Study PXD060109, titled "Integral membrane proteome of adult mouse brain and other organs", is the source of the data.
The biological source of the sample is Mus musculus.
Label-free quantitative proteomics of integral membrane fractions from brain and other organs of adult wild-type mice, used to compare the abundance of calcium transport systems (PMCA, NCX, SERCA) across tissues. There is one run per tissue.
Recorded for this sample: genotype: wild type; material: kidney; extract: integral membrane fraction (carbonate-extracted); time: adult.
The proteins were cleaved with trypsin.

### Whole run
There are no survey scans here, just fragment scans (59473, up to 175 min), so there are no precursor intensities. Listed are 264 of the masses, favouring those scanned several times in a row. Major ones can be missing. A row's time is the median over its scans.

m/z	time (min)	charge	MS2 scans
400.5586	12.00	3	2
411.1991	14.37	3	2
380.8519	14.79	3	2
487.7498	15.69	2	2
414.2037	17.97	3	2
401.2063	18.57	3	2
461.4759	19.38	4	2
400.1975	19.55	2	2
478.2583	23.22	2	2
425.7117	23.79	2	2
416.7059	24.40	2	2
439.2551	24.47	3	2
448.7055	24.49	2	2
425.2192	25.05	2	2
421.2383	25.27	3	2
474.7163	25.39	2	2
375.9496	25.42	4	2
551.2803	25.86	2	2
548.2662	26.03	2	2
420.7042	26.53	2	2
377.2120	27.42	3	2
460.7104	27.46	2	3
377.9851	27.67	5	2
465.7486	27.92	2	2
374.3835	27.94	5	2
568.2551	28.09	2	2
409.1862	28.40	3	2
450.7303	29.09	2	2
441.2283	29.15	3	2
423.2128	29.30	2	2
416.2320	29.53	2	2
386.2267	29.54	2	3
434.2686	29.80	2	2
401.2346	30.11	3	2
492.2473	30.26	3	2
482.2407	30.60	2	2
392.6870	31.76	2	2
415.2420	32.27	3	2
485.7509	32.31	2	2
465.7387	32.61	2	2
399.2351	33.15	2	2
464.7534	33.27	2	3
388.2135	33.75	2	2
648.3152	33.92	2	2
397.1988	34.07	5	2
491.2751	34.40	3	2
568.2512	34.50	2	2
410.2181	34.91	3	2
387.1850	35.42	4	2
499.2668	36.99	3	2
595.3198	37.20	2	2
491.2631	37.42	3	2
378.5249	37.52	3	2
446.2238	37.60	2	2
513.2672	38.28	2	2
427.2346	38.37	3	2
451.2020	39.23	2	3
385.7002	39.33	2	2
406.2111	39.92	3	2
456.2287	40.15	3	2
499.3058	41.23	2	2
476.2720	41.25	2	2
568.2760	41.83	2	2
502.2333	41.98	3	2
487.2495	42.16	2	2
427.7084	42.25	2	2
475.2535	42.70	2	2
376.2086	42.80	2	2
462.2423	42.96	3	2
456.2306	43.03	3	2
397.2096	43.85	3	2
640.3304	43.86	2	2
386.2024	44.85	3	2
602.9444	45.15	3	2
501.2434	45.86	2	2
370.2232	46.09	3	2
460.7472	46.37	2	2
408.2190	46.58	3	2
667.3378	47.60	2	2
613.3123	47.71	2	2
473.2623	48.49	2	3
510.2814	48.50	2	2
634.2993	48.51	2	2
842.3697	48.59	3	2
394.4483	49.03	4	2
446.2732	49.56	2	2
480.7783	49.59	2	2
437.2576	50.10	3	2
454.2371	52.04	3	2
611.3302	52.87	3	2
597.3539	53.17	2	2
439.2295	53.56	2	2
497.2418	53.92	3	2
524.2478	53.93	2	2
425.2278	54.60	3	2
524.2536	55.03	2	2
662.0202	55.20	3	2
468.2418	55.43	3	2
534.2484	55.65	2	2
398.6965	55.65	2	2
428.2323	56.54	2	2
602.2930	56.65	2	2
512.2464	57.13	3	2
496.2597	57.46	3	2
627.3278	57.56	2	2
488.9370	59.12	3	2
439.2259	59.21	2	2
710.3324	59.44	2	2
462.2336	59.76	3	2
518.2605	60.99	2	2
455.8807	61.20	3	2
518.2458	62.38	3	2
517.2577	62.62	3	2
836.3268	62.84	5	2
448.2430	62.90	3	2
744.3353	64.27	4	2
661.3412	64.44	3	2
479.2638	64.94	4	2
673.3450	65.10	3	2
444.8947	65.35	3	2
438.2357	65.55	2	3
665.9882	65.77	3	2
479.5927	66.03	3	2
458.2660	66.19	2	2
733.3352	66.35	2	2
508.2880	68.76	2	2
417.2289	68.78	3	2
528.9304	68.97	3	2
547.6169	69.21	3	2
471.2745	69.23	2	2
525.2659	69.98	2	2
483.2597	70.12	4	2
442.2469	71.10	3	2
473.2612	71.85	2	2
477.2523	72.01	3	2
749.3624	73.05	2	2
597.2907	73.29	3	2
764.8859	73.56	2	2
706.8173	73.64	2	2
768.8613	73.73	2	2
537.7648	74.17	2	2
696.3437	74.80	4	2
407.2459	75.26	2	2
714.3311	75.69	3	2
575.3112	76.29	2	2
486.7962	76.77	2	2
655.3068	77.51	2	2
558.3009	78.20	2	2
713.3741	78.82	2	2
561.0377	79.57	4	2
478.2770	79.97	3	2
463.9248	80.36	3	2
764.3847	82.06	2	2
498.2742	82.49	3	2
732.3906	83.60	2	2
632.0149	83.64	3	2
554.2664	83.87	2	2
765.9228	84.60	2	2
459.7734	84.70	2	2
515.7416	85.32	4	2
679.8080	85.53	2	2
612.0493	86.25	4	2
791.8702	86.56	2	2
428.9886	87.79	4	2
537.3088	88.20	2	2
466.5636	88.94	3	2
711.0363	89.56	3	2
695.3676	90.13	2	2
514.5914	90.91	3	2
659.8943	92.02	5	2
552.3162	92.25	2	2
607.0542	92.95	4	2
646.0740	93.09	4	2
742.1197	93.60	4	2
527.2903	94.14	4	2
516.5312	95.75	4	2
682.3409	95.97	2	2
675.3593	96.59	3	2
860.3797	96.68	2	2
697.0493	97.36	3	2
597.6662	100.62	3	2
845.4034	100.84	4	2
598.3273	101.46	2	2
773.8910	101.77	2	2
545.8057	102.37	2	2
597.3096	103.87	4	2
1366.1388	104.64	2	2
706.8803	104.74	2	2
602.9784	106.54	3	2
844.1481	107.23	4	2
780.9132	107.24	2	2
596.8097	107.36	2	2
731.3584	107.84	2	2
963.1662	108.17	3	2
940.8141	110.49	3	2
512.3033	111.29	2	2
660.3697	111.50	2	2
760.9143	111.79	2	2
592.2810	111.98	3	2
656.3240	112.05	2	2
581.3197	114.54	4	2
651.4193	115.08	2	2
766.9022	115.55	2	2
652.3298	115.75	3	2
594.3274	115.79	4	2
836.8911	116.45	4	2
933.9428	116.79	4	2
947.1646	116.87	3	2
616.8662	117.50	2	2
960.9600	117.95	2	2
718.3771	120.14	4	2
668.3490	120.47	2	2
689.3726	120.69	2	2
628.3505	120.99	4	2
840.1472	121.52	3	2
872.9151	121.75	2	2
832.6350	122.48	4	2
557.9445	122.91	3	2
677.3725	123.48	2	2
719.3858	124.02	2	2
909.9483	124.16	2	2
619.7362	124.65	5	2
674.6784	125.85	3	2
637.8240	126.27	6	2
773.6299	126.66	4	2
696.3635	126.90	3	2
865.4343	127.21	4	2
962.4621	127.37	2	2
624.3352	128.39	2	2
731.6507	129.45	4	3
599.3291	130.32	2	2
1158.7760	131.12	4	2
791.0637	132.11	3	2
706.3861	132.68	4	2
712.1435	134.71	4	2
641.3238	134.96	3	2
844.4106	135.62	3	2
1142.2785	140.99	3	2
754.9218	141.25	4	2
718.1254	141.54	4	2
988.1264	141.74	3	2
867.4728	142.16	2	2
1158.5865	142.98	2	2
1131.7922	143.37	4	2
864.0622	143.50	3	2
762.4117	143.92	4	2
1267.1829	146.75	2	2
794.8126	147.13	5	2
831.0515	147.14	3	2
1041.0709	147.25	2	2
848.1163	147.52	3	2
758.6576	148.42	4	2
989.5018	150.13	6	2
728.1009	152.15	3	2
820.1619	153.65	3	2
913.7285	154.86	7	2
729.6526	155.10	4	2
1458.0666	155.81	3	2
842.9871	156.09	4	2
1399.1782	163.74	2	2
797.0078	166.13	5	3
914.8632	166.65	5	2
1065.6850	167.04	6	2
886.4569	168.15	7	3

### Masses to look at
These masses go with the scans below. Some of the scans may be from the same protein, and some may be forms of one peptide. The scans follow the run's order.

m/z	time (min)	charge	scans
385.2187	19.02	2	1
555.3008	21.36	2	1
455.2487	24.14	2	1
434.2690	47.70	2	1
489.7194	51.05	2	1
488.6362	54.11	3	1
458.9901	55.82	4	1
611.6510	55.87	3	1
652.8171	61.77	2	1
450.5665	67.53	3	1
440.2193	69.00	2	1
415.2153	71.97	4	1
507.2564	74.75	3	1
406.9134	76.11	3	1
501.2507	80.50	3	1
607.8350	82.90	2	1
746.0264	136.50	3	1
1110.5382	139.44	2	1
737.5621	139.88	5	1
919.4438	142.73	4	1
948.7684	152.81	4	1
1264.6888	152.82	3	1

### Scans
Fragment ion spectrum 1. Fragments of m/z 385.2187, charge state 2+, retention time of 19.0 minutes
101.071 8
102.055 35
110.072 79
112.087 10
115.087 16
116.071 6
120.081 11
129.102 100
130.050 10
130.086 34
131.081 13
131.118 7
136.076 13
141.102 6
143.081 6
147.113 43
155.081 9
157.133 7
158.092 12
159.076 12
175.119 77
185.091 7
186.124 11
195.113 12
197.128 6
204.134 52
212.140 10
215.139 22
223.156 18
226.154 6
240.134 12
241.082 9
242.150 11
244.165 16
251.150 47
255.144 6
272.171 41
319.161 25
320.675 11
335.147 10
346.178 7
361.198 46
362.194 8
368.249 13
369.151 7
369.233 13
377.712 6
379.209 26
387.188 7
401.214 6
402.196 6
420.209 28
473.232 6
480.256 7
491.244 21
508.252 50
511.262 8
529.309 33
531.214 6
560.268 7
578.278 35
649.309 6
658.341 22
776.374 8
Ions assigned: no assignments
Possible peptides: unknown

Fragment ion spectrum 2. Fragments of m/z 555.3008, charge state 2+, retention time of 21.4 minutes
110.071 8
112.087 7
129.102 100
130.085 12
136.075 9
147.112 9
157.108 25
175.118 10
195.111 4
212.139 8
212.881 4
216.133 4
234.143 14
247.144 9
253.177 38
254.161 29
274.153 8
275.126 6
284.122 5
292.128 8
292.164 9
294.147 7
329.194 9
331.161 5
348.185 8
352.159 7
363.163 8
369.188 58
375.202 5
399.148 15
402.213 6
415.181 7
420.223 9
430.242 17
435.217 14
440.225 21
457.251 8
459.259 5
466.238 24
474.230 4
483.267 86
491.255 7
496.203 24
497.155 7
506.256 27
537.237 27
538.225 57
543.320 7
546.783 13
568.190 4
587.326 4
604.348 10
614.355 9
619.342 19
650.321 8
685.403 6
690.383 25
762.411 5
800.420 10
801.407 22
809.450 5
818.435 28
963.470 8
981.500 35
Ions assigned: 147.112 -> y1 +K | 234.143 -> y2 +S | 348.185 -> y3 +N | 435.217 -> y4 +S | 506.256 -> y5 +A | 619.342 -> y6 +I | 690.383 -> y7 +A | 818.435 -> y8 +Q | 981.500 -> y9 +Y | 292.164 -> b2 +KY | 420.223 -> b3 +Q | 491.255 -> b4 +A | 604.348 -> b5 +I | 762.411 -> b7 +AS | 963.470 -> b9 +NS | 129.102 -> y1-H2O | 130.085 -> y1-NH3 | 216.133 -> y2-H2O | 331.161 -> y3-NH3 | 800.420 -> y8-H2O | 801.407 -> y8-NH3 | 274.153 -> b2-H2O | 402.213 -> b3-H2O | 474.230 -> b4-NH3 | 587.326 -> b5-NH3 | 329.194 -> b6-H2O^2 | 546.783 -> parent-NH3^2 | 363.163 -> internal YQA | 136.075 -> immonium Y
Possible peptides: {"KYQAIASNSK": "firm"}
From: Erlin-1 (Erlin1, Q91X78)

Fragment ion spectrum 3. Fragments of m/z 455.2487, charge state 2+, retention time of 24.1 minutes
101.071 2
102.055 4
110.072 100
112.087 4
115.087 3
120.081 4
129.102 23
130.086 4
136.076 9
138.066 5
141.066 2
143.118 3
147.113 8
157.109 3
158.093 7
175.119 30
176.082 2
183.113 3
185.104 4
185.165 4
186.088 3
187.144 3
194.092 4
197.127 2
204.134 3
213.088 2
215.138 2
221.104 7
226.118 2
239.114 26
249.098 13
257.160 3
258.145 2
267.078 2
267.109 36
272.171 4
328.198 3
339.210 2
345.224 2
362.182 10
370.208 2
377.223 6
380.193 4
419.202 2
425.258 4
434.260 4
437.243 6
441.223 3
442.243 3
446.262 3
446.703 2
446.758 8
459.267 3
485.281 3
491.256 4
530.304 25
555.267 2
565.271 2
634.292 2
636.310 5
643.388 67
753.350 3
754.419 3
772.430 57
Ions assigned: 175.119 -> y1 +R | 345.224 -> y3 +AV | 459.267 -> y4 +N | 530.304 -> y5 +A | 643.388 -> y6 +I | 772.430 -> y7 +E | 267.109 -> b2 +HE | 380.193 -> b3 +I | 226.118 -> b4^2 +A | 565.271 -> b5 +N | 636.310 -> b6 +A | 157.109 -> y1-H2O | 158.093 -> y1-NH3 | 257.160 -> y2-NH3 | 328.198 -> y3-NH3 | 442.243 -> y4-NH3 | 754.419 -> y7-H2O | 249.098 -> b2-H2O | 362.182 -> b3-H2O | 239.114 -> a2 | 186.088 -> internal AN | 370.208 -> internal IANA | 102.055 -> immonium E | 110.072 -> immonium H | 112.087 -> immonium R-NH3
Possible peptides: {"HEIANAVR": "firm"}
From: Dehydrodolichyl diphosphate synthase complex subunit Dhdds (Dhdds, Q99KU1)
Apparently also in the isolation window: RFDTNTR [z=2] - 419.202 -> b3 | 491.256 -> y4 | 634.292 -> b5 | 753.350 -> y6

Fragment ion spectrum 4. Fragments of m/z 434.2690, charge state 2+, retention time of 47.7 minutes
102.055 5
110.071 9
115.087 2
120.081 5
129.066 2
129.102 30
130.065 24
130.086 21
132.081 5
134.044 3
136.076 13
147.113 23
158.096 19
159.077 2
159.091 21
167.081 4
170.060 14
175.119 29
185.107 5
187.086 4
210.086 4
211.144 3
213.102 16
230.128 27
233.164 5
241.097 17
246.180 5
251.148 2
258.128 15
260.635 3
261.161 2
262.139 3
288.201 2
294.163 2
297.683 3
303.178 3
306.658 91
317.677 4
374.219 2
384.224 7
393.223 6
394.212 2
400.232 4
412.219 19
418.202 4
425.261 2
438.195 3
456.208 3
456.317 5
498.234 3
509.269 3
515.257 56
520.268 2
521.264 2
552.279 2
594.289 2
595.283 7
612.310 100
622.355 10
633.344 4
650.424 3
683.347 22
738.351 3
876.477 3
Ions assigned: no assignments
Possible peptides: unassigned

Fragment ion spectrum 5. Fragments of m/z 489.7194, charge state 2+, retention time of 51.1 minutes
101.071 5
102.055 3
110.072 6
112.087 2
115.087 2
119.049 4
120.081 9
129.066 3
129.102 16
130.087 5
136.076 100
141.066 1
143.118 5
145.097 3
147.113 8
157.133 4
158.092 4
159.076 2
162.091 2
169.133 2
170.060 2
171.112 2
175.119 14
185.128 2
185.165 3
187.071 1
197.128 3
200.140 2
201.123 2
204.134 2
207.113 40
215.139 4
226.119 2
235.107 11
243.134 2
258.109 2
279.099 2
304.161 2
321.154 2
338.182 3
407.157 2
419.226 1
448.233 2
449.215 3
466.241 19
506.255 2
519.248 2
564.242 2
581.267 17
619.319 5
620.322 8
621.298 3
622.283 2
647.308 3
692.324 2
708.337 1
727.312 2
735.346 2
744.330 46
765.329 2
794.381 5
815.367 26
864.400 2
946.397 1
Ions assigned: 175.119 -> y1 +R | 338.182 -> y2 +Y | 466.241 -> y3 +Q | 581.267 -> y4 +D | 744.330 -> y5 +Y | 815.367 -> y6 +A | 235.107 -> b2 +YA | 158.092 -> y1-NH3 | 321.154 -> y2-NH3 | 448.233 -> y3-H2O | 449.215 -> y3-NH3 | 564.242 -> y4-NH3 | 207.113 -> a2 | 279.099 -> internal YD | 407.157 -> internal YDQ | 101.071 -> immonium Q | 112.087 -> immonium R-NH3 | 136.076 -> immonium Y
Possible peptides: {"YAYDQYR": "firm"}
From: C1GALT1-specific chaperone 1 (C1galt1c1, Q9JMG2)

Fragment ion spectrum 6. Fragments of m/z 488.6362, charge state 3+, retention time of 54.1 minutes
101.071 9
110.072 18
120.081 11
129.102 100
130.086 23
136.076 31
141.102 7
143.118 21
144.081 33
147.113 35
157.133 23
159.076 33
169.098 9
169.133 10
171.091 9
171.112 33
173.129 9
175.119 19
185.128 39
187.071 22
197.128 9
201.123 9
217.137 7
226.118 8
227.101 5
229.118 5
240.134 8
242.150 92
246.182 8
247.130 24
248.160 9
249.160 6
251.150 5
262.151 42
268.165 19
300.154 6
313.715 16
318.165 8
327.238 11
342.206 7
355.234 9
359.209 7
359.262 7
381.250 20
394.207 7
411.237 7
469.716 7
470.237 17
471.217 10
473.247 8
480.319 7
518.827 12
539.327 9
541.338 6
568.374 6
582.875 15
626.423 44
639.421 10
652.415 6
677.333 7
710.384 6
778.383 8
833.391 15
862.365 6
Ions assigned: 147.113 -> y1 +K | 246.182 -> y2 +V | 359.262 -> y3 +L | 626.423 -> y6 +PAV | 313.715 -> y6^2 | 518.827 -> y10^2 | 582.875 -> y11^2 +K | 639.421 -> y12^2 +L | 187.071 -> b2 +DA | 300.154 -> b3 +L | 710.384 -> b7 | 129.102 -> y1-H2O | 130.086 -> y1-NH3 | 159.076 -> a2 | 268.165 -> internal PAV | 381.250 -> internal PAVL | 411.237 -> internal KGPQ | 480.319 -> internal PAVLV | 101.071 -> immonium Q
Possible peptides: {"DALKGPQKPAVLVK": "firm"}
From: Dihydroorotate dehydrogenase (quinone), mitochondrial (Dhodh, O35435)

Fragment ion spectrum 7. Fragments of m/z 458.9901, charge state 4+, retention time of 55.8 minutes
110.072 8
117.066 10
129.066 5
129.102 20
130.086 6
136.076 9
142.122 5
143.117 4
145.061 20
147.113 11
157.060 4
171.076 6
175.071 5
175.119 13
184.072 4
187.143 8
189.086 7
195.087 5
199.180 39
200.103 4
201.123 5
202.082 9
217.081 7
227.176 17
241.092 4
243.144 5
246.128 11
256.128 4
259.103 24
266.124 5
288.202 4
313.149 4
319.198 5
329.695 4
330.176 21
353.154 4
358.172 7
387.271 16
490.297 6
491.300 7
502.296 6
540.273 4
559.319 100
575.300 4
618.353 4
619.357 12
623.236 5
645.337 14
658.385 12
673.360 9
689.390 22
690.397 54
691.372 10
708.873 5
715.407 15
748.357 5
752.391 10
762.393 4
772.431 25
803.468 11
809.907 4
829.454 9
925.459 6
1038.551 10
Ions assigned: 147.113 -> y1 +K | 319.198 -> y3 +AT | 691.372 -> y6 +KED | 762.393 -> y7 +A | 925.459 -> y8 +Y | 1038.551 -> y9 +L | 673.360 -> y12^2 +GHI | 708.873 -> y13^2 +A | 752.391 -> y14^2 +S | 809.907 -> y15^2 +D | 540.273 -> y15^3 | 129.102 -> y1-H2O | 130.086 -> y1-NH3 | 187.143 -> a2 | 110.072 -> immonium H | 136.076 -> immonium Y
Possible peptides: {"ITDSAGHILYAKEDATK": "good"}
From: Transmembrane emp24 domain-containing protein 10 (Tmed10, Q9D1D4)
Apparently also in the isolation window: SGGGVGDVLR [z=2] - 145.061 -> b2 | 175.119 -> y1 | 202.082 -> b3 | 259.103 -> b4 | 288.202 -> y2 | 358.172 -> b5 | 387.271 -> y3 | 502.296 -> y4 | 559.319 -> y5 | 658.385 -> y6 | 715.407 -> y7 | 772.431 -> y8 | 829.454 -> y9

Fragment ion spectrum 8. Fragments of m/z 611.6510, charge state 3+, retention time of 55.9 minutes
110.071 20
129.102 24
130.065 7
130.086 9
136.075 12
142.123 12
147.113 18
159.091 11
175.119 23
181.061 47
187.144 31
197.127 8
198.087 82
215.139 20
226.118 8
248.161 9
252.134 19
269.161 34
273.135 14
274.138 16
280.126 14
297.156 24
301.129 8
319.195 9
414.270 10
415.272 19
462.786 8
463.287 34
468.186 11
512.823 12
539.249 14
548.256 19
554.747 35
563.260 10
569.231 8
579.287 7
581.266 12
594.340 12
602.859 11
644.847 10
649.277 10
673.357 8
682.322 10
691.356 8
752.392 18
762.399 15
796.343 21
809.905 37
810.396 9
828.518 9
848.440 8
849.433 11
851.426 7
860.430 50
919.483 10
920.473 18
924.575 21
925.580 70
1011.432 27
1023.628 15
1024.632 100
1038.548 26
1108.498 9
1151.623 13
The same neutral mass as scan 7, in a different charge state and at about the same time. Shared peaks include that scan's y1, y3, y6, y7, y9, y12^2, y14^2 and y15^2.
Ions assigned: 147.113 -> y1 +K | 248.161 -> y2 +T | 319.195 -> y3 +A | 563.260 -> y5 +ED | 691.356 -> y6 +K | 762.399 -> y7 +A | 1038.548 -> y9 +LY | 1151.623 -> y10 +I | 644.847 -> y11^2 +H | 673.357 -> y12^2 +G | 752.392 -> y14^2 +SA | 809.905 -> y15^2 +D | 860.430 -> y16^2 +T | 215.139 -> b2 +IT | 682.322 -> b7 | 129.102 -> y1-H2O | 130.086 -> y1-NH3 | 273.135 -> y5-H2O^2 | 851.426 -> y16-H2O^2 | 197.127 -> b2-H2O | 187.144 -> a2 | 110.071 -> immonium H | 136.075 -> immonium Y
Possible peptides: {"ITDSAGHILYAKEDATK": "firm"}
From: Transmembrane emp24 domain-containing protein 10 (Tmed10, Q9D1D4)

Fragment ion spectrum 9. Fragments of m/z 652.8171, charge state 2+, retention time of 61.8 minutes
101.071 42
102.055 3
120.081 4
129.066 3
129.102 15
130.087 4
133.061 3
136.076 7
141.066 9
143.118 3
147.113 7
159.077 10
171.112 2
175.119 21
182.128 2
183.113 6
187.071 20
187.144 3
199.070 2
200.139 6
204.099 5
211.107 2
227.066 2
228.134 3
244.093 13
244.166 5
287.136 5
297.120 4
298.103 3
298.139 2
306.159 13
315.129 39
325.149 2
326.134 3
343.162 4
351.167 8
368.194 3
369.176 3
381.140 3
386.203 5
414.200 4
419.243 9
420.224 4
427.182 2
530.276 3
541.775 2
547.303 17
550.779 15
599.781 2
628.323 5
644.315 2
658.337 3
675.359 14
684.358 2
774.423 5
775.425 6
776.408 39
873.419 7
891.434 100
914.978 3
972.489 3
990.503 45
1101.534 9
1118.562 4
Ions assigned: 175.119 -> y1 +R | 306.159 -> y2 +M | 419.243 -> y3 +L | 547.303 -> y4 +Q | 675.359 -> y5 +Q | 776.408 -> y6 +T | 891.434 -> y7 +D | 990.503 -> y8 +V | 1118.562 -> y9 +Q | 187.071 -> b2 +AD | 315.129 -> b3 +Q | 414.200 -> b4 +V | 530.276 -> y4-NH3 | 658.337 -> y5-NH3 | 873.419 -> y7-H2O | 972.489 -> y8-H2O | 1101.534 -> y9-NH3 | 550.779 -> y9-H2O^2 | 297.120 -> b3-H2O | 298.103 -> b3-NH3 | 159.077 -> a2 | 287.136 -> a3 | 386.203 -> a4 | 200.139 -> internal QV-CO | 228.134 -> internal QV | 244.093 -> internal DQ | 343.162 -> internal DQV | 101.071 -> immonium Q
Possible peptides: {"ADQVDTQQLMR": "firm"}
From: EH domain-containing protein 4 (Ehd4, Q9EQP2)

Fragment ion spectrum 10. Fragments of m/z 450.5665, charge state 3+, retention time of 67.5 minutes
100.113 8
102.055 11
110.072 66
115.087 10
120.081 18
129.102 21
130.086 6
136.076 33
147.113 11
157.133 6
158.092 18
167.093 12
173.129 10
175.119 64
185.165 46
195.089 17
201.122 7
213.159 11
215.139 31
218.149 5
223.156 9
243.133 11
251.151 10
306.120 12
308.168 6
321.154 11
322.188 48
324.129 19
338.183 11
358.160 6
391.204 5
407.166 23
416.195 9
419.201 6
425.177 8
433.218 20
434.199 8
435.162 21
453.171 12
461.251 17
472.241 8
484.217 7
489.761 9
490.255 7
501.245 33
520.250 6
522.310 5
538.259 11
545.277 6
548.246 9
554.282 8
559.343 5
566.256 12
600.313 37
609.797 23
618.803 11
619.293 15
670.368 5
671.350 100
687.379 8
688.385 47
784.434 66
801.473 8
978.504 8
Ions assigned: 175.119 -> y1 +R | 338.183 -> y2 +Y | 501.245 -> y3 +Y | 600.313 -> y4 +V | 671.350 -> y5 +A | 784.434 -> y6 +L | 461.251 -> y7^2 +H | 489.761 -> y8^2 +G | 554.282 -> y9^2 +E | 618.803 -> y10^2 +E | 243.133 -> b2 +IE | 566.256 -> b5 +EGH | 158.092 -> y1-NH3 | 321.154 -> y2-NH3 | 484.217 -> y3-NH3 | 545.277 -> y9-H2O^2 | 609.797 -> y10-H2O^2 | 548.246 -> b5-H2O | 215.139 -> a2 | 538.259 -> a5 | 167.093 -> internal GH-CO | 195.089 -> internal GH | 223.156 -> internal HL-CO | 251.151 -> internal HL | 306.120 -> internal EGH-H2O | 322.188 -> internal HLA | 324.129 -> internal EGH | 453.171 -> internal EEGH | 102.055 -> immonium E | 110.072 -> immonium H | 136.076 -> immonium Y
Possible peptides: {"IEEGHLAVYYR": "firm"}
From: Erlin-1 (Erlin1, Q91X78)

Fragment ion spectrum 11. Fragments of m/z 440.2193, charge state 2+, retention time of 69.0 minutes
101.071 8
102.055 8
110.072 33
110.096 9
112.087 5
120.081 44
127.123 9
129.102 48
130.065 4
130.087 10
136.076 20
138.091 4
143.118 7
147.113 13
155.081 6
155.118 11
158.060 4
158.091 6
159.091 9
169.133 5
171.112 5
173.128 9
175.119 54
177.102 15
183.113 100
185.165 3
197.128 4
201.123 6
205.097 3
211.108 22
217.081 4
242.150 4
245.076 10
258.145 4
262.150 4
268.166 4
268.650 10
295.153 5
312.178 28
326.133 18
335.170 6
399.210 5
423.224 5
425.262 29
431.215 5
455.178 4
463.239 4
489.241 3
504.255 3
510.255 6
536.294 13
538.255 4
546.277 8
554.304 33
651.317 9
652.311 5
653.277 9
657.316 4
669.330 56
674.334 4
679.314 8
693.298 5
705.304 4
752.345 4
Ions assigned: 175.119 -> y1 +R | 312.178 -> y2 +H | 425.262 -> y3 +I | 554.304 -> y4 +E | 651.317 -> y5 +N[Ammonia-loss] | 326.133 -> b3 +EVN[Ammonia-loss] | 455.178 -> b4 +E | 158.091 -> y1-NH3 | 295.153 -> y2-NH3 | 536.294 -> y4-H2O | 268.650 -> y4-H2O^2 | 211.108 -> b2-H2O | 102.055 -> a1 | 201.123 -> a2 | 431.215 -> parent-H2O^2 | 110.072 -> immonium H | 112.087 -> immonium R-NH3
Possible peptides: {"EVN[Ammonia-loss]EIHR": "fair"}
From: Protein mono-ADP-ribosyltransferase PARP14 (Parp14, Q2EMV9), if the peptide is right

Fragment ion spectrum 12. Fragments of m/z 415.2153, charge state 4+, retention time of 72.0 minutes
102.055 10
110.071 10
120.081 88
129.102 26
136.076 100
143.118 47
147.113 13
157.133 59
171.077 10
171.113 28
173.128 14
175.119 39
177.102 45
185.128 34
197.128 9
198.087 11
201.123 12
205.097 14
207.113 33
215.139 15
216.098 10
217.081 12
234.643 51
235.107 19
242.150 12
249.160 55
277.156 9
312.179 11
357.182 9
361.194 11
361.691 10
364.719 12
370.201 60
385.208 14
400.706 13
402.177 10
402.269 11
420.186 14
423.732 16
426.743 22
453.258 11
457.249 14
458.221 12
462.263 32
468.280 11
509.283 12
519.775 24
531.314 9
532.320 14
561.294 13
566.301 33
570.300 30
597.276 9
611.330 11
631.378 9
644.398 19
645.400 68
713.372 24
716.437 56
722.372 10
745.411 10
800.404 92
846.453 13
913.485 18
Ions assigned: 175.119 -> y1 +R | 468.280 -> y3 +HR | 234.643 -> y3^2 | 370.201 -> y6^2 +GVD | 426.743 -> y7^2 +I | 462.263 -> y8^2 +A | 519.775 -> y9^2 +D | 570.300 -> y10^2 +T | 205.097 -> b2 +GF | 420.186 -> b4 +NT | 722.372 -> y6-NH3 | 361.194 -> y6-H2O^2 | 361.691 -> y6-NH3^2 | 453.258 -> y8-H2O^2 | 561.294 -> y10-H2O^2 | 402.177 -> b4-H2O | 177.102 -> a2 | 242.150 -> internal AIG | 385.208 -> internal IGVD | 110.071 -> immonium H | 120.081 -> immonium F
Possible peptides: {"GFNTVTDAIGVDHRR": "firm"}
From: Dihydroorotate dehydrogenase (quinone), mitochondrial (Dhodh, O35435)

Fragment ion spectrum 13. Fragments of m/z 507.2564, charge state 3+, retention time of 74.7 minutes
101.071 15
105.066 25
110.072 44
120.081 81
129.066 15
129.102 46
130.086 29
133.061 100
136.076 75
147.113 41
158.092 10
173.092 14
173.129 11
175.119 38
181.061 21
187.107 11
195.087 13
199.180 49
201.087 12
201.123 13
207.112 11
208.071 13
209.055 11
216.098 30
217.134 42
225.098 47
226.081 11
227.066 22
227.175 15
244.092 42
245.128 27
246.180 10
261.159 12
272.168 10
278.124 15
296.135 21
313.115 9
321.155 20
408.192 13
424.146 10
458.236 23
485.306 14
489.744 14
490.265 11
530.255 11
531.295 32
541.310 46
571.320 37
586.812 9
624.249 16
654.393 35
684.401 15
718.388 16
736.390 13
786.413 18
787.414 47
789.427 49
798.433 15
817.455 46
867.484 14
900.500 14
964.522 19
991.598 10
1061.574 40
Ions assigned: 147.113 -> y1 +K | 246.180 -> y2 +V | 541.310 -> y5 +GHT | 654.393 -> y6 +L | 817.455 -> y7 +Y | 964.522 -> y8 +F | 1061.574 -> y9 +P | 531.295 -> y9^2 | 244.092 -> b2 +DQ | 129.102 -> y1-H2O | 130.086 -> y1-NH3 | 586.812 -> y10-NH3^2 | 226.081 -> b2-H2O | 227.066 -> b2-NH3 | 313.115 -> b3-H2O | 216.098 -> a2 | 278.124 -> internal GHT-H2O | 296.135 -> internal GHT | 408.192 -> internal PFY | 101.071 -> immonium Q | 110.072 -> immonium H | 120.081 -> immonium F | 136.076 -> immonium Y
Possible peptides: {"DQSQPFYLGHTVK": "firm"}
From: C1GALT1-specific chaperone 1 (C1galt1c1, Q9JMG2)

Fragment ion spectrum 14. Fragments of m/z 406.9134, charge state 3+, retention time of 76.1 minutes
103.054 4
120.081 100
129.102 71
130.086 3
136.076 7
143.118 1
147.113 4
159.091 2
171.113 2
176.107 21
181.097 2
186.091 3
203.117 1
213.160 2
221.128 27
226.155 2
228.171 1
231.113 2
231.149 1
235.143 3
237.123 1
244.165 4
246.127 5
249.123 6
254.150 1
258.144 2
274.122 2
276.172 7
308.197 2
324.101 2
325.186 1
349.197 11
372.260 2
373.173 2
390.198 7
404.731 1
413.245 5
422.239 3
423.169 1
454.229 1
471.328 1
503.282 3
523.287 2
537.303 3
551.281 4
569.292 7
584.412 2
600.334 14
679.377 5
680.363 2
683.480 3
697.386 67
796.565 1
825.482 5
Ions assigned: 147.113 -> y1 +K | 244.165 -> y2 +P | 372.260 -> y3 +K | 471.328 -> y4 +V | 584.412 -> y5 +L | 683.480 -> y6 +V | 796.565 -> y7 +I | 423.169 -> b3 +VYC[Carbamidomethyl] | 129.102 -> y1-H2O | 130.086 -> y1-NH3 | 226.155 -> y2-H2O | 235.143 -> a2 | 136.076 -> immonium Y
Possible peptides: {"VYC[Carbamidomethyl]IVLVKPK": "good"}
From: C1GALT1-specific chaperone 1 (C1galt1c1, Q9JMG2)
Apparently also in the isolation window: FTFKPPINEK [z=3] - 249.123 -> b2 | 390.198 -> y3 | 503.282 -> y4 | 600.334 -> y5 | 697.386 -> y6 | 825.482 -> y7

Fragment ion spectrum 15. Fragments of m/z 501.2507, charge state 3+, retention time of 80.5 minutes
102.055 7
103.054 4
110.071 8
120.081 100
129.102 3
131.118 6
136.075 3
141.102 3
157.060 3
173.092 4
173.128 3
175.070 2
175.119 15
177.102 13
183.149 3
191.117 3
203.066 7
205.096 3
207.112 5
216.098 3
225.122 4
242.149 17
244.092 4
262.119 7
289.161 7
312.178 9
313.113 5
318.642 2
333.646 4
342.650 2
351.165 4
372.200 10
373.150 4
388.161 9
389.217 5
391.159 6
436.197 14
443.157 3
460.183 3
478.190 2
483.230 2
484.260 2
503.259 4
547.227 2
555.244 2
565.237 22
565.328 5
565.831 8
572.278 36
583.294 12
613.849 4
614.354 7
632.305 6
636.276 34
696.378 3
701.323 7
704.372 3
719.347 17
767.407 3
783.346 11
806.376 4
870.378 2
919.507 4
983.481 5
Relative to scan 12, this peptide measures about 156.10 Da lighter. Recurring here: that scan's b2 and y1. Moved by the same mass: that scan's y3 to 312.178 (y2 here).
Ions assigned: 175.119 -> y1 +R | 312.178 -> y2 +H | 583.294 -> y5 +GVD | 696.378 -> y6 +I | 767.407 -> y7 +A | 983.481 -> y9 +TD | 205.096 -> b2 +GF | 806.376 -> b8 | 177.102 -> a2 | 110.071 -> immonium H | 120.081 -> immonium F
Possible peptides: {"GFNTVTDAIGVDHR": "firm"}
From: Dihydroorotate dehydrogenase (quinone), mitochondrial (Dhodh, O35435)
Apparently also in the isolation window: IQFNESFAEM[Oxidation]NR [z=3] - 242.149 -> b2 | 289.161 -> y2 | 389.217 -> b3 | 436.197 -> y3 | 503.259 -> b4 | 565.237 -> y4 | 632.305 -> b5 | 636.276 -> y5 | 783.346 -> y6 | 870.378 -> y7

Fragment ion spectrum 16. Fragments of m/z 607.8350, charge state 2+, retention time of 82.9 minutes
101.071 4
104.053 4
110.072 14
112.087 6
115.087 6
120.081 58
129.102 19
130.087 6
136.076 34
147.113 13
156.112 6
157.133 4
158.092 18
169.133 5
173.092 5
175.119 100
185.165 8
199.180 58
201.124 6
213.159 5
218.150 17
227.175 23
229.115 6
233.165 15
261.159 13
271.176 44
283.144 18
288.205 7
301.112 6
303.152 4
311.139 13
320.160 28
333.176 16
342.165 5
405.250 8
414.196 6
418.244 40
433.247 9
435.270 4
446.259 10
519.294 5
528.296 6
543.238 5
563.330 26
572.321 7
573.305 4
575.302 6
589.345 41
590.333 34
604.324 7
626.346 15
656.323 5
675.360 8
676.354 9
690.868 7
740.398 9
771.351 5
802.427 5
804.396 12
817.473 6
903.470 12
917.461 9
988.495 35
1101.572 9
Ions assigned: no assignments
Possible peptides: unassigned

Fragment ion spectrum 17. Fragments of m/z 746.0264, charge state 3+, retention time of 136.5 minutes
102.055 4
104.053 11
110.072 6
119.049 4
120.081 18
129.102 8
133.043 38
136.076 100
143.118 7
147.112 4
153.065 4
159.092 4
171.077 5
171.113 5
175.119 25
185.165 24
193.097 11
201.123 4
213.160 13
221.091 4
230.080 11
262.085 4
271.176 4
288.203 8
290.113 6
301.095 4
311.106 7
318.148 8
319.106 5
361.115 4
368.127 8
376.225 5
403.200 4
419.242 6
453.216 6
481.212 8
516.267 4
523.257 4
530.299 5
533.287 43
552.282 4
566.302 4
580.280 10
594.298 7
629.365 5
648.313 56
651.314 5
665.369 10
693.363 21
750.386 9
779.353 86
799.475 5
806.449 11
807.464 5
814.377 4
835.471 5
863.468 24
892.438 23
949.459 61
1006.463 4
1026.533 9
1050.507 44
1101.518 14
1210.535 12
Ions assigned: 175.119 -> y1 +R | 288.203 -> y2 +L | 419.242 -> y3 +M | 533.287 -> y4 +N | 648.313 -> y5 +D | 779.353 -> y6 +M | 892.438 -> y7 +L | 949.459 -> y8 +G | 1050.507 -> y9 +T | 1210.535 -> y10 +C[Carbamidomethyl] | 213.160 -> b2 +LV | 376.225 -> b3 +Y | 523.257 -> b4 +M[Oxidation] | 580.280 -> b5 +G | 693.363 -> b6 +L | 806.449 -> b7 +L | 863.468 -> b8 +G | 1026.533 -> b9 +Y | 271.176 -> y2-NH3 | 629.365 -> b6-CH4SO | 799.475 -> b8-CH4SO | 185.165 -> a2 | 552.282 -> a5 | 665.369 -> a6 | 835.471 -> a8 | 143.118 -> internal GL-CO | 171.113 -> internal GL | 193.097 -> internal GY-CO | 221.091 -> internal GY | 262.085 -> internal C[Carbamidomethyl]T | 301.095 -> internal C[Carbamidomethyl]TG-H2O | 311.106 -> internal YM[Oxidation] | 318.148 -> internal M[Oxidation]GL | 319.106 -> internal C[Carbamidomethyl]TG | 361.115 -> internal MDN | 368.127 -> internal YM[Oxidation]G | 403.200 -> internal TGLM | 481.212 -> internal YM[Oxidation]GL | 104.053 -> immonium M | 133.043 -> immonium C(cam) | 136.076 -> immonium Y
Possible peptides: {"LVYM[Oxidation]GLLGYC[Carbamidomethyl]TGLMDNMLR": "firm"}
From: NADH dehydrogenase [ubiquinone] 1 subunit C2 (Ndufc2, Q9CQ54)

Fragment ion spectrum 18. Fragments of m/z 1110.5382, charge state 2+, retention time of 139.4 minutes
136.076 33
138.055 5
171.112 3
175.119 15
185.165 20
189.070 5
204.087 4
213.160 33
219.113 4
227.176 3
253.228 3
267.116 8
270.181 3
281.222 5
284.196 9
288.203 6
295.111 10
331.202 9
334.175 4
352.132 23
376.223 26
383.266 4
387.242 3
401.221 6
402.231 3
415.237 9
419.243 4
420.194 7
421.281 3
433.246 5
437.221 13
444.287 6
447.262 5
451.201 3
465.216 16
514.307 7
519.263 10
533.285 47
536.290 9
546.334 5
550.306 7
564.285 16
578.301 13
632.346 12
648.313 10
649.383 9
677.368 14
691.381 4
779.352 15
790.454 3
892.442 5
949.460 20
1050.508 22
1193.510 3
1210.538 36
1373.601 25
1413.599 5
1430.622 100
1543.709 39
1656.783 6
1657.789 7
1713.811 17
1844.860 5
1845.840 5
Compared with scan 17, the neutral mass is about 16.00 Da lighter. Recurring here: that scan's y3, y4, y5, y6, y7, y8, y9 and y10. Shifted by that mass: that scan's b5 to 564.285, b6 to 677.368, b7 to 790.454.
Ions assigned: 175.119 -> y1 +R | 288.203 -> y2 +L | 419.243 -> y3 +M | 533.285 -> y4 +N | 648.313 -> y5 +D | 779.352 -> y6 +M | 892.442 -> y7 +L | 949.460 -> y8 +G | 1050.508 -> y9 +T | 1210.538 -> y10 +C[Carbamidomethyl] | 1373.601 -> y11 +Y | 1430.622 -> y12 +G | 1543.709 -> y13 +L | 1656.783 -> y14 +L | 1713.811 -> y15 +G | 1844.860 -> y16 +M | 213.160 -> b2 +LV | 376.223 -> b3 +Y | 564.285 -> b5 +MG | 677.368 -> b6 +L | 790.454 -> b7 +L | 1193.510 -> y10-NH3 | 1413.599 -> y12-NH3 | 185.165 -> a2 | 536.290 -> a5 | 171.112 -> internal GL | 189.070 -> internal MG | 227.176 -> internal LL | 267.116 -> internal YM-CO | 284.196 -> internal GLL | 295.111 -> internal YM | 334.175 -> internal LGY | 352.132 -> internal YMG | 415.237 -> internal MGLL | 447.262 -> internal LLGY | 451.201 -> internal VYMG | 465.216 -> internal YMGL | 136.076 -> immonium Y | 1657.789 -> y14 13C
Possible peptides: {"LVYMGLLGYC[Carbamidomethyl]TGLMDNMLR": "firm"}
From: NADH dehydrogenase [ubiquinone] 1 subunit C2 (Ndufc2, Q9CQ54)

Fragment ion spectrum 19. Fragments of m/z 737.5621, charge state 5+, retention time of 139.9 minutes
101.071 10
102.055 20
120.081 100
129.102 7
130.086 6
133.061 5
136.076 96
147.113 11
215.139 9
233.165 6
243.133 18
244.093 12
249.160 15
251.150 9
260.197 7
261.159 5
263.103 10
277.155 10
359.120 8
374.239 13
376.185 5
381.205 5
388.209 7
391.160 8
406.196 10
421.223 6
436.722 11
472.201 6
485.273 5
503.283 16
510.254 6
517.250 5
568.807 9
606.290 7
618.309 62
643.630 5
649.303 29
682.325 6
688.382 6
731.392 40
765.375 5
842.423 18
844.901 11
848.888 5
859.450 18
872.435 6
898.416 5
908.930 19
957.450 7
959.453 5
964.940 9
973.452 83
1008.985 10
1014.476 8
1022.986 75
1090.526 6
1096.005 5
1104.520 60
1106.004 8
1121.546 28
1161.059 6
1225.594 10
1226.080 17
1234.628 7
Ions assigned: 147.113 -> y1 +K | 260.197 -> y2 +L | 374.239 -> y3 +N | 503.283 -> y4 +E | 618.309 -> y5 +D | 731.392 -> y6 +I | 859.450 -> y7 +Q | 1121.546 -> y9 +FD | 1234.628 -> y10 +L | 251.150 -> b2 +IH | 388.209 -> b3 +H | 517.250 -> b4 +E | 872.435 -> b7 +LNQ | 436.722 -> b7^2 | 510.254 -> b8^2 +F | 844.901 -> b14^2 | 908.930 -> b15^2 +Q | 606.290 -> b15^3 | 973.452 -> b16^2 +E | 649.303 -> b16^3 | 1022.986 -> b17^2 +V | 682.325 -> b17^3 | 1104.520 -> b18^2 +Y | 1161.059 -> b19^2 +I | 129.102 -> y1-H2O | 130.086 -> y1-NH3 | 485.273 -> y4-H2O | 842.423 -> y7-NH3 | 421.223 -> y7-H2O^2 | 957.450 -> y8-NH3 | 964.940 -> b16-NH3^2 | 1014.476 -> b17-NH3^2 | 1096.005 -> b18-NH3^2 | 215.139 -> internal TL | 233.165 -> internal LF-CO | 243.133 -> internal EL | 244.093 -> internal DQ | 249.160 -> internal YI-CO | 261.159 -> internal LF | 263.103 -> internal FD | 277.155 -> internal YI | 359.120 -> internal DEN | 376.185 -> internal LFD | 391.160 -> internal FDQ | 406.196 -> internal YIE | 472.201 -> internal DQID | 101.071 -> immonium Q | 102.055 -> immonium E | 120.081 -> immonium F | 136.076 -> immonium Y
Possible peptides: {"IHHELNQFC[Carbamidomethyl]SAHTLQEVYIELFDQIDENLK": "firm"}
From: Erlin-1 (Erlin1, Q91X78)

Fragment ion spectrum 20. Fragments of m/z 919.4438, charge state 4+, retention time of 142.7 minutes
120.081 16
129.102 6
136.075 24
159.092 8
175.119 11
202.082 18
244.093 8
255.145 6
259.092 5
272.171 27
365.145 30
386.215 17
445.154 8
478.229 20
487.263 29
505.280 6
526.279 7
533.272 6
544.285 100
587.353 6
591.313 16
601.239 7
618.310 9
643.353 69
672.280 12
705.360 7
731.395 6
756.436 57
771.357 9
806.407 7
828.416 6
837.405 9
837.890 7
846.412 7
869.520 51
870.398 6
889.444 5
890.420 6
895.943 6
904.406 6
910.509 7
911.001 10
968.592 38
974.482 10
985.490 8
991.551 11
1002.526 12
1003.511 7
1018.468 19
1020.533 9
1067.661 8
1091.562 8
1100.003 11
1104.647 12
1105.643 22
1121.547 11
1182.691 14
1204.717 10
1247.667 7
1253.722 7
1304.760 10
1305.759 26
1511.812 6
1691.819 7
Ions assigned: 618.310 -> y5 | 731.395 -> y6 +I | 974.482 -> y8 +DQ | 1121.547 -> y9 +F | 904.406 -> b15^2 | 1018.468 -> b17^2 +EV | 1100.003 -> b18^2 +Y | 771.357 -> b19^3 +I | 129.102 -> y1-H2O | 120.081 -> immonium F | 136.075 -> immonium Y
Possible peptides: {"IHHELNQFC[Trioxidation]SAHTLQEVYIELFDQIDENLK": "speculative"}
From: Erlin-1 (Erlin1, Q91X78), if the peptide is right

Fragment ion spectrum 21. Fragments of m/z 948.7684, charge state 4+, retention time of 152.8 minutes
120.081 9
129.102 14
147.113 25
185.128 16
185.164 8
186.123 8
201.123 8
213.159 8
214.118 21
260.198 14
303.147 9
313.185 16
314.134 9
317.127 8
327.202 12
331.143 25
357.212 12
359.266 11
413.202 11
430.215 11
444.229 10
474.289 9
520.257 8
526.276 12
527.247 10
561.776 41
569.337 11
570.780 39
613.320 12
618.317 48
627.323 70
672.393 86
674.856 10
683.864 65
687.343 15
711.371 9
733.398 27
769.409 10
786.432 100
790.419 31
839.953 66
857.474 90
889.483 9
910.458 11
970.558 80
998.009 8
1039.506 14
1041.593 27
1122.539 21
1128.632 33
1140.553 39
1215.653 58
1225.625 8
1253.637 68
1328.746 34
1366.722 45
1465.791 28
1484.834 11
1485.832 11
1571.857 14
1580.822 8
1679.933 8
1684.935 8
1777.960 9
Ions assigned: 147.113 -> y1 +K | 260.198 -> y2 +L | 359.266 -> y3 +V | 474.289 -> y4 +D | 672.393 -> y6 +PT | 786.432 -> y7 +N | 857.474 -> y8 +A | 970.558 -> y9 +I | 1041.593 -> y10 +A | 1128.632 -> y11 +S | 1215.653 -> y12 +S | 1328.746 -> y13 +I | 1484.834 -> y15 +GV | 1571.857 -> y16 +S | 1684.935 -> y17 +L | 185.128 -> b2 +LA | 569.337 -> b5 +VER | 910.458 -> b8 +PED | 1039.506 -> b9 +E | 520.257 -> b9^2 | 1140.553 -> b10 +T | 570.780 -> b10^2 | 1253.637 -> b11 +L | 627.323 -> b11^2 | 1366.722 -> b12 +L | 683.864 -> b12^2 | 1465.791 -> b13 +V | 733.398 -> b13^2 | 790.419 -> b14^2 +N | 839.953 -> b15^2 +V | 1777.960 -> b16 +V | 889.483 -> b16^2 | 998.009 -> b18^2 +C[Carbamidomethyl]G | 129.102 -> y1-H2O | 769.409 -> y7-NH3 | 1122.539 -> b10-H2O | 561.776 -> b10-H2O^2 | 618.317 -> b11-H2O^2 | 674.856 -> b12-H2O^2 | 185.164 -> internal LV-CO | 186.123 -> internal VN-CO | 201.123 -> internal LS | 213.159 -> internal LV | 214.118 -> internal VN | 313.185 -> internal VNV | 314.134 -> internal PTD | 317.127 -> internal VC[Carbamidomethyl]G | 327.202 -> internal LVN | 331.143 -> internal C[Carbamidomethyl]GI | 357.212 -> internal LSGV | 413.202 -> internal PTDV | 430.215 -> internal VC[Carbamidomethyl]GI | 444.229 -> internal C[Carbamidomethyl]GIL | 1485.832 -> y15 13C
Possible peptides: {"LAVERPEDETLLVNVVC[Carbamidomethyl]GILSGVISSAIANPTDVLK": "firm"}
From: Kidney mitochondrial carrier protein 1 (Slc25a30, Q9CR58)

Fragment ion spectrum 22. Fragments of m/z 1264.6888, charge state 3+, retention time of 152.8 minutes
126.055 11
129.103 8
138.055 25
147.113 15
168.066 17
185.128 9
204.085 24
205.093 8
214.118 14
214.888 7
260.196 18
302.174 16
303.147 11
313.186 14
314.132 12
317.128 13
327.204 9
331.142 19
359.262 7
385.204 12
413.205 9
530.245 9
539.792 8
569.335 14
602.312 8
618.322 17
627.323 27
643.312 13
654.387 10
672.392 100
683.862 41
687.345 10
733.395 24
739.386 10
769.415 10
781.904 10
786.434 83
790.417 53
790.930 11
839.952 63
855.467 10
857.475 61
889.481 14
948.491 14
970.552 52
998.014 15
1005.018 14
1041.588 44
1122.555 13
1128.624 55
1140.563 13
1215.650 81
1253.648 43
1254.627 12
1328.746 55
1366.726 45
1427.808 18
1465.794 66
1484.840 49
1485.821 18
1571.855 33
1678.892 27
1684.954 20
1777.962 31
The same neutral mass as scan 21, at another charge and at about the same time. The peaks in common include scan 21's y9, y10, y11, y12, y13, y15, y16 and y17.
Ions assigned: 147.113 -> y1 +K | 260.196 -> y2 +L | 359.262 -> y3 +V | 672.392 -> y6 +PTD | 786.434 -> y7 +N | 857.475 -> y8 +A | 970.552 -> y9 +I | 1041.588 -> y10 +A | 1128.624 -> y11 +S | 1215.650 -> y12 +S | 1328.746 -> y13 +I | 1427.808 -> y14 +V | 1484.840 -> y15 +G | 1571.855 -> y16 +S | 1684.954 -> y17 +L | 185.128 -> b2 +LA | 569.335 -> b5 +VER | 1140.563 -> b10 | 1253.648 -> b11 +L | 627.323 -> b11^2 | 1366.726 -> b12 +L | 683.862 -> b12^2 | 1465.794 -> b13 +V | 733.395 -> b13^2 | 790.417 -> b14^2 +N | 1678.892 -> b15 +V | 839.952 -> b15^2 | 1777.962 -> b16 +V | 889.481 -> b16^2 | 998.014 -> b18^2 +C[Carbamidomethyl]G | 129.103 -> y1-H2O | 654.387 -> y6-H2O | 769.415 -> y7-NH3 | 385.204 -> y7-NH3^2 | 1122.555 -> b10-H2O | 618.322 -> b11-H2O^2 | 781.904 -> b14-NH3^2 | 214.118 -> internal VN | 313.186 -> internal VNV | 314.132 -> internal PTD | 317.128 -> internal VC[Carbamidomethyl]G | 327.204 -> internal LVN | 331.142 -> internal C[Carbamidomethyl]GI | 413.205 -> internal PTDV
Possible peptides: {"LAVERPEDETLLVNVVC[Carbamidomethyl]GILSGVISSAIANPTDVLK": "firm"}
From: Kidney mitochondrial carrier protein 1 (Slc25a30, Q9CR58)

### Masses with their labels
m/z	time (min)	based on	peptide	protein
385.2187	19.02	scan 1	unassigned	-
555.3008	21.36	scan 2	KYQAIASNSK	Erlin1
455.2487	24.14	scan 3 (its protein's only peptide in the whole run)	HEIANAVR	Dhdds (rests on one peptide)
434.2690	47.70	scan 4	unassigned	-
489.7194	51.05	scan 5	YAYDQYR	C1galt1c1
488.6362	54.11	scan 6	DALKGPQKPAVLVK	Dhodh
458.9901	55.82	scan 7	ITDSAGHILYAKEDATK	Tmed10
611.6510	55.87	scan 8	ITDSAGHILYAKEDATK	Tmed10
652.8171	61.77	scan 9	ADQVDTQQLMR	Ehd4
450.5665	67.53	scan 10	IEEGHLAVYYR	Erlin1
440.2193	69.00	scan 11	EVN[Ammonia-loss]EIHR (uncertain)	Parp14, if the peptide is right
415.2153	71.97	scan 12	GFNTVTDAIGVDHRR	Dhodh
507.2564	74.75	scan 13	DQSQPFYLGHTVK	C1galt1c1
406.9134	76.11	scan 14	VYC[Carbamidomethyl]IVLVKPK	C1galt1c1
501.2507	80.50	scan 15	GFNTVTDAIGVDHR	Dhodh
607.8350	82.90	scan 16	unassigned	-
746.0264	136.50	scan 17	LVYM[Oxidation]GLLGYC[Carbamidomethyl]TGLMDNMLR	Ndufc2
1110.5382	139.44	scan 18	LVYMGLLGYC[Carbamidomethyl]TGLMDNMLR	Ndufc2
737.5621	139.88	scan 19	IHHELNQFC[Carbamidomethyl]SAHTLQEVYIELFDQIDENLK	Erlin1
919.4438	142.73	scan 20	IHHELNQFC[Trioxidation]SAHTLQEVYIELFDQIDENLK (only a guess)	Erlin1, if the peptide is right
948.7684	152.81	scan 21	LAVERPEDETLLVNVVC[Carbamidomethyl]GILSGVISSAIANPTDVLK	Slc25a30
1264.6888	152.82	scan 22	LAVERPEDETLLVNVVC[Carbamidomethyl]GILSGVISSAIANPTDVLK	Slc25a30

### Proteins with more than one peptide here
- Scans 2, 10 and 19: 3 peptides of Erlin-1 (Erlin1, Q91X78). These scans cover residues 28-38, 122-151 and 287-296 of its 348 residues. Scan 20 may belong here too.
- Scans 5, 13 and 14: 3 peptides of C1GALT1-specific chaperone 1 (C1galt1c1, Q9JMG2). These scans cover residues 67-76, 126-132 and 160-172 of its 316 residues.
- Scans 6, 12 and 15: 3 peptides of Dihydroorotate dehydrogenase (quinone), mitochondrial (Dhodh, O35435). These scans cover residues 241-254 and 381-395 of its 395 residues.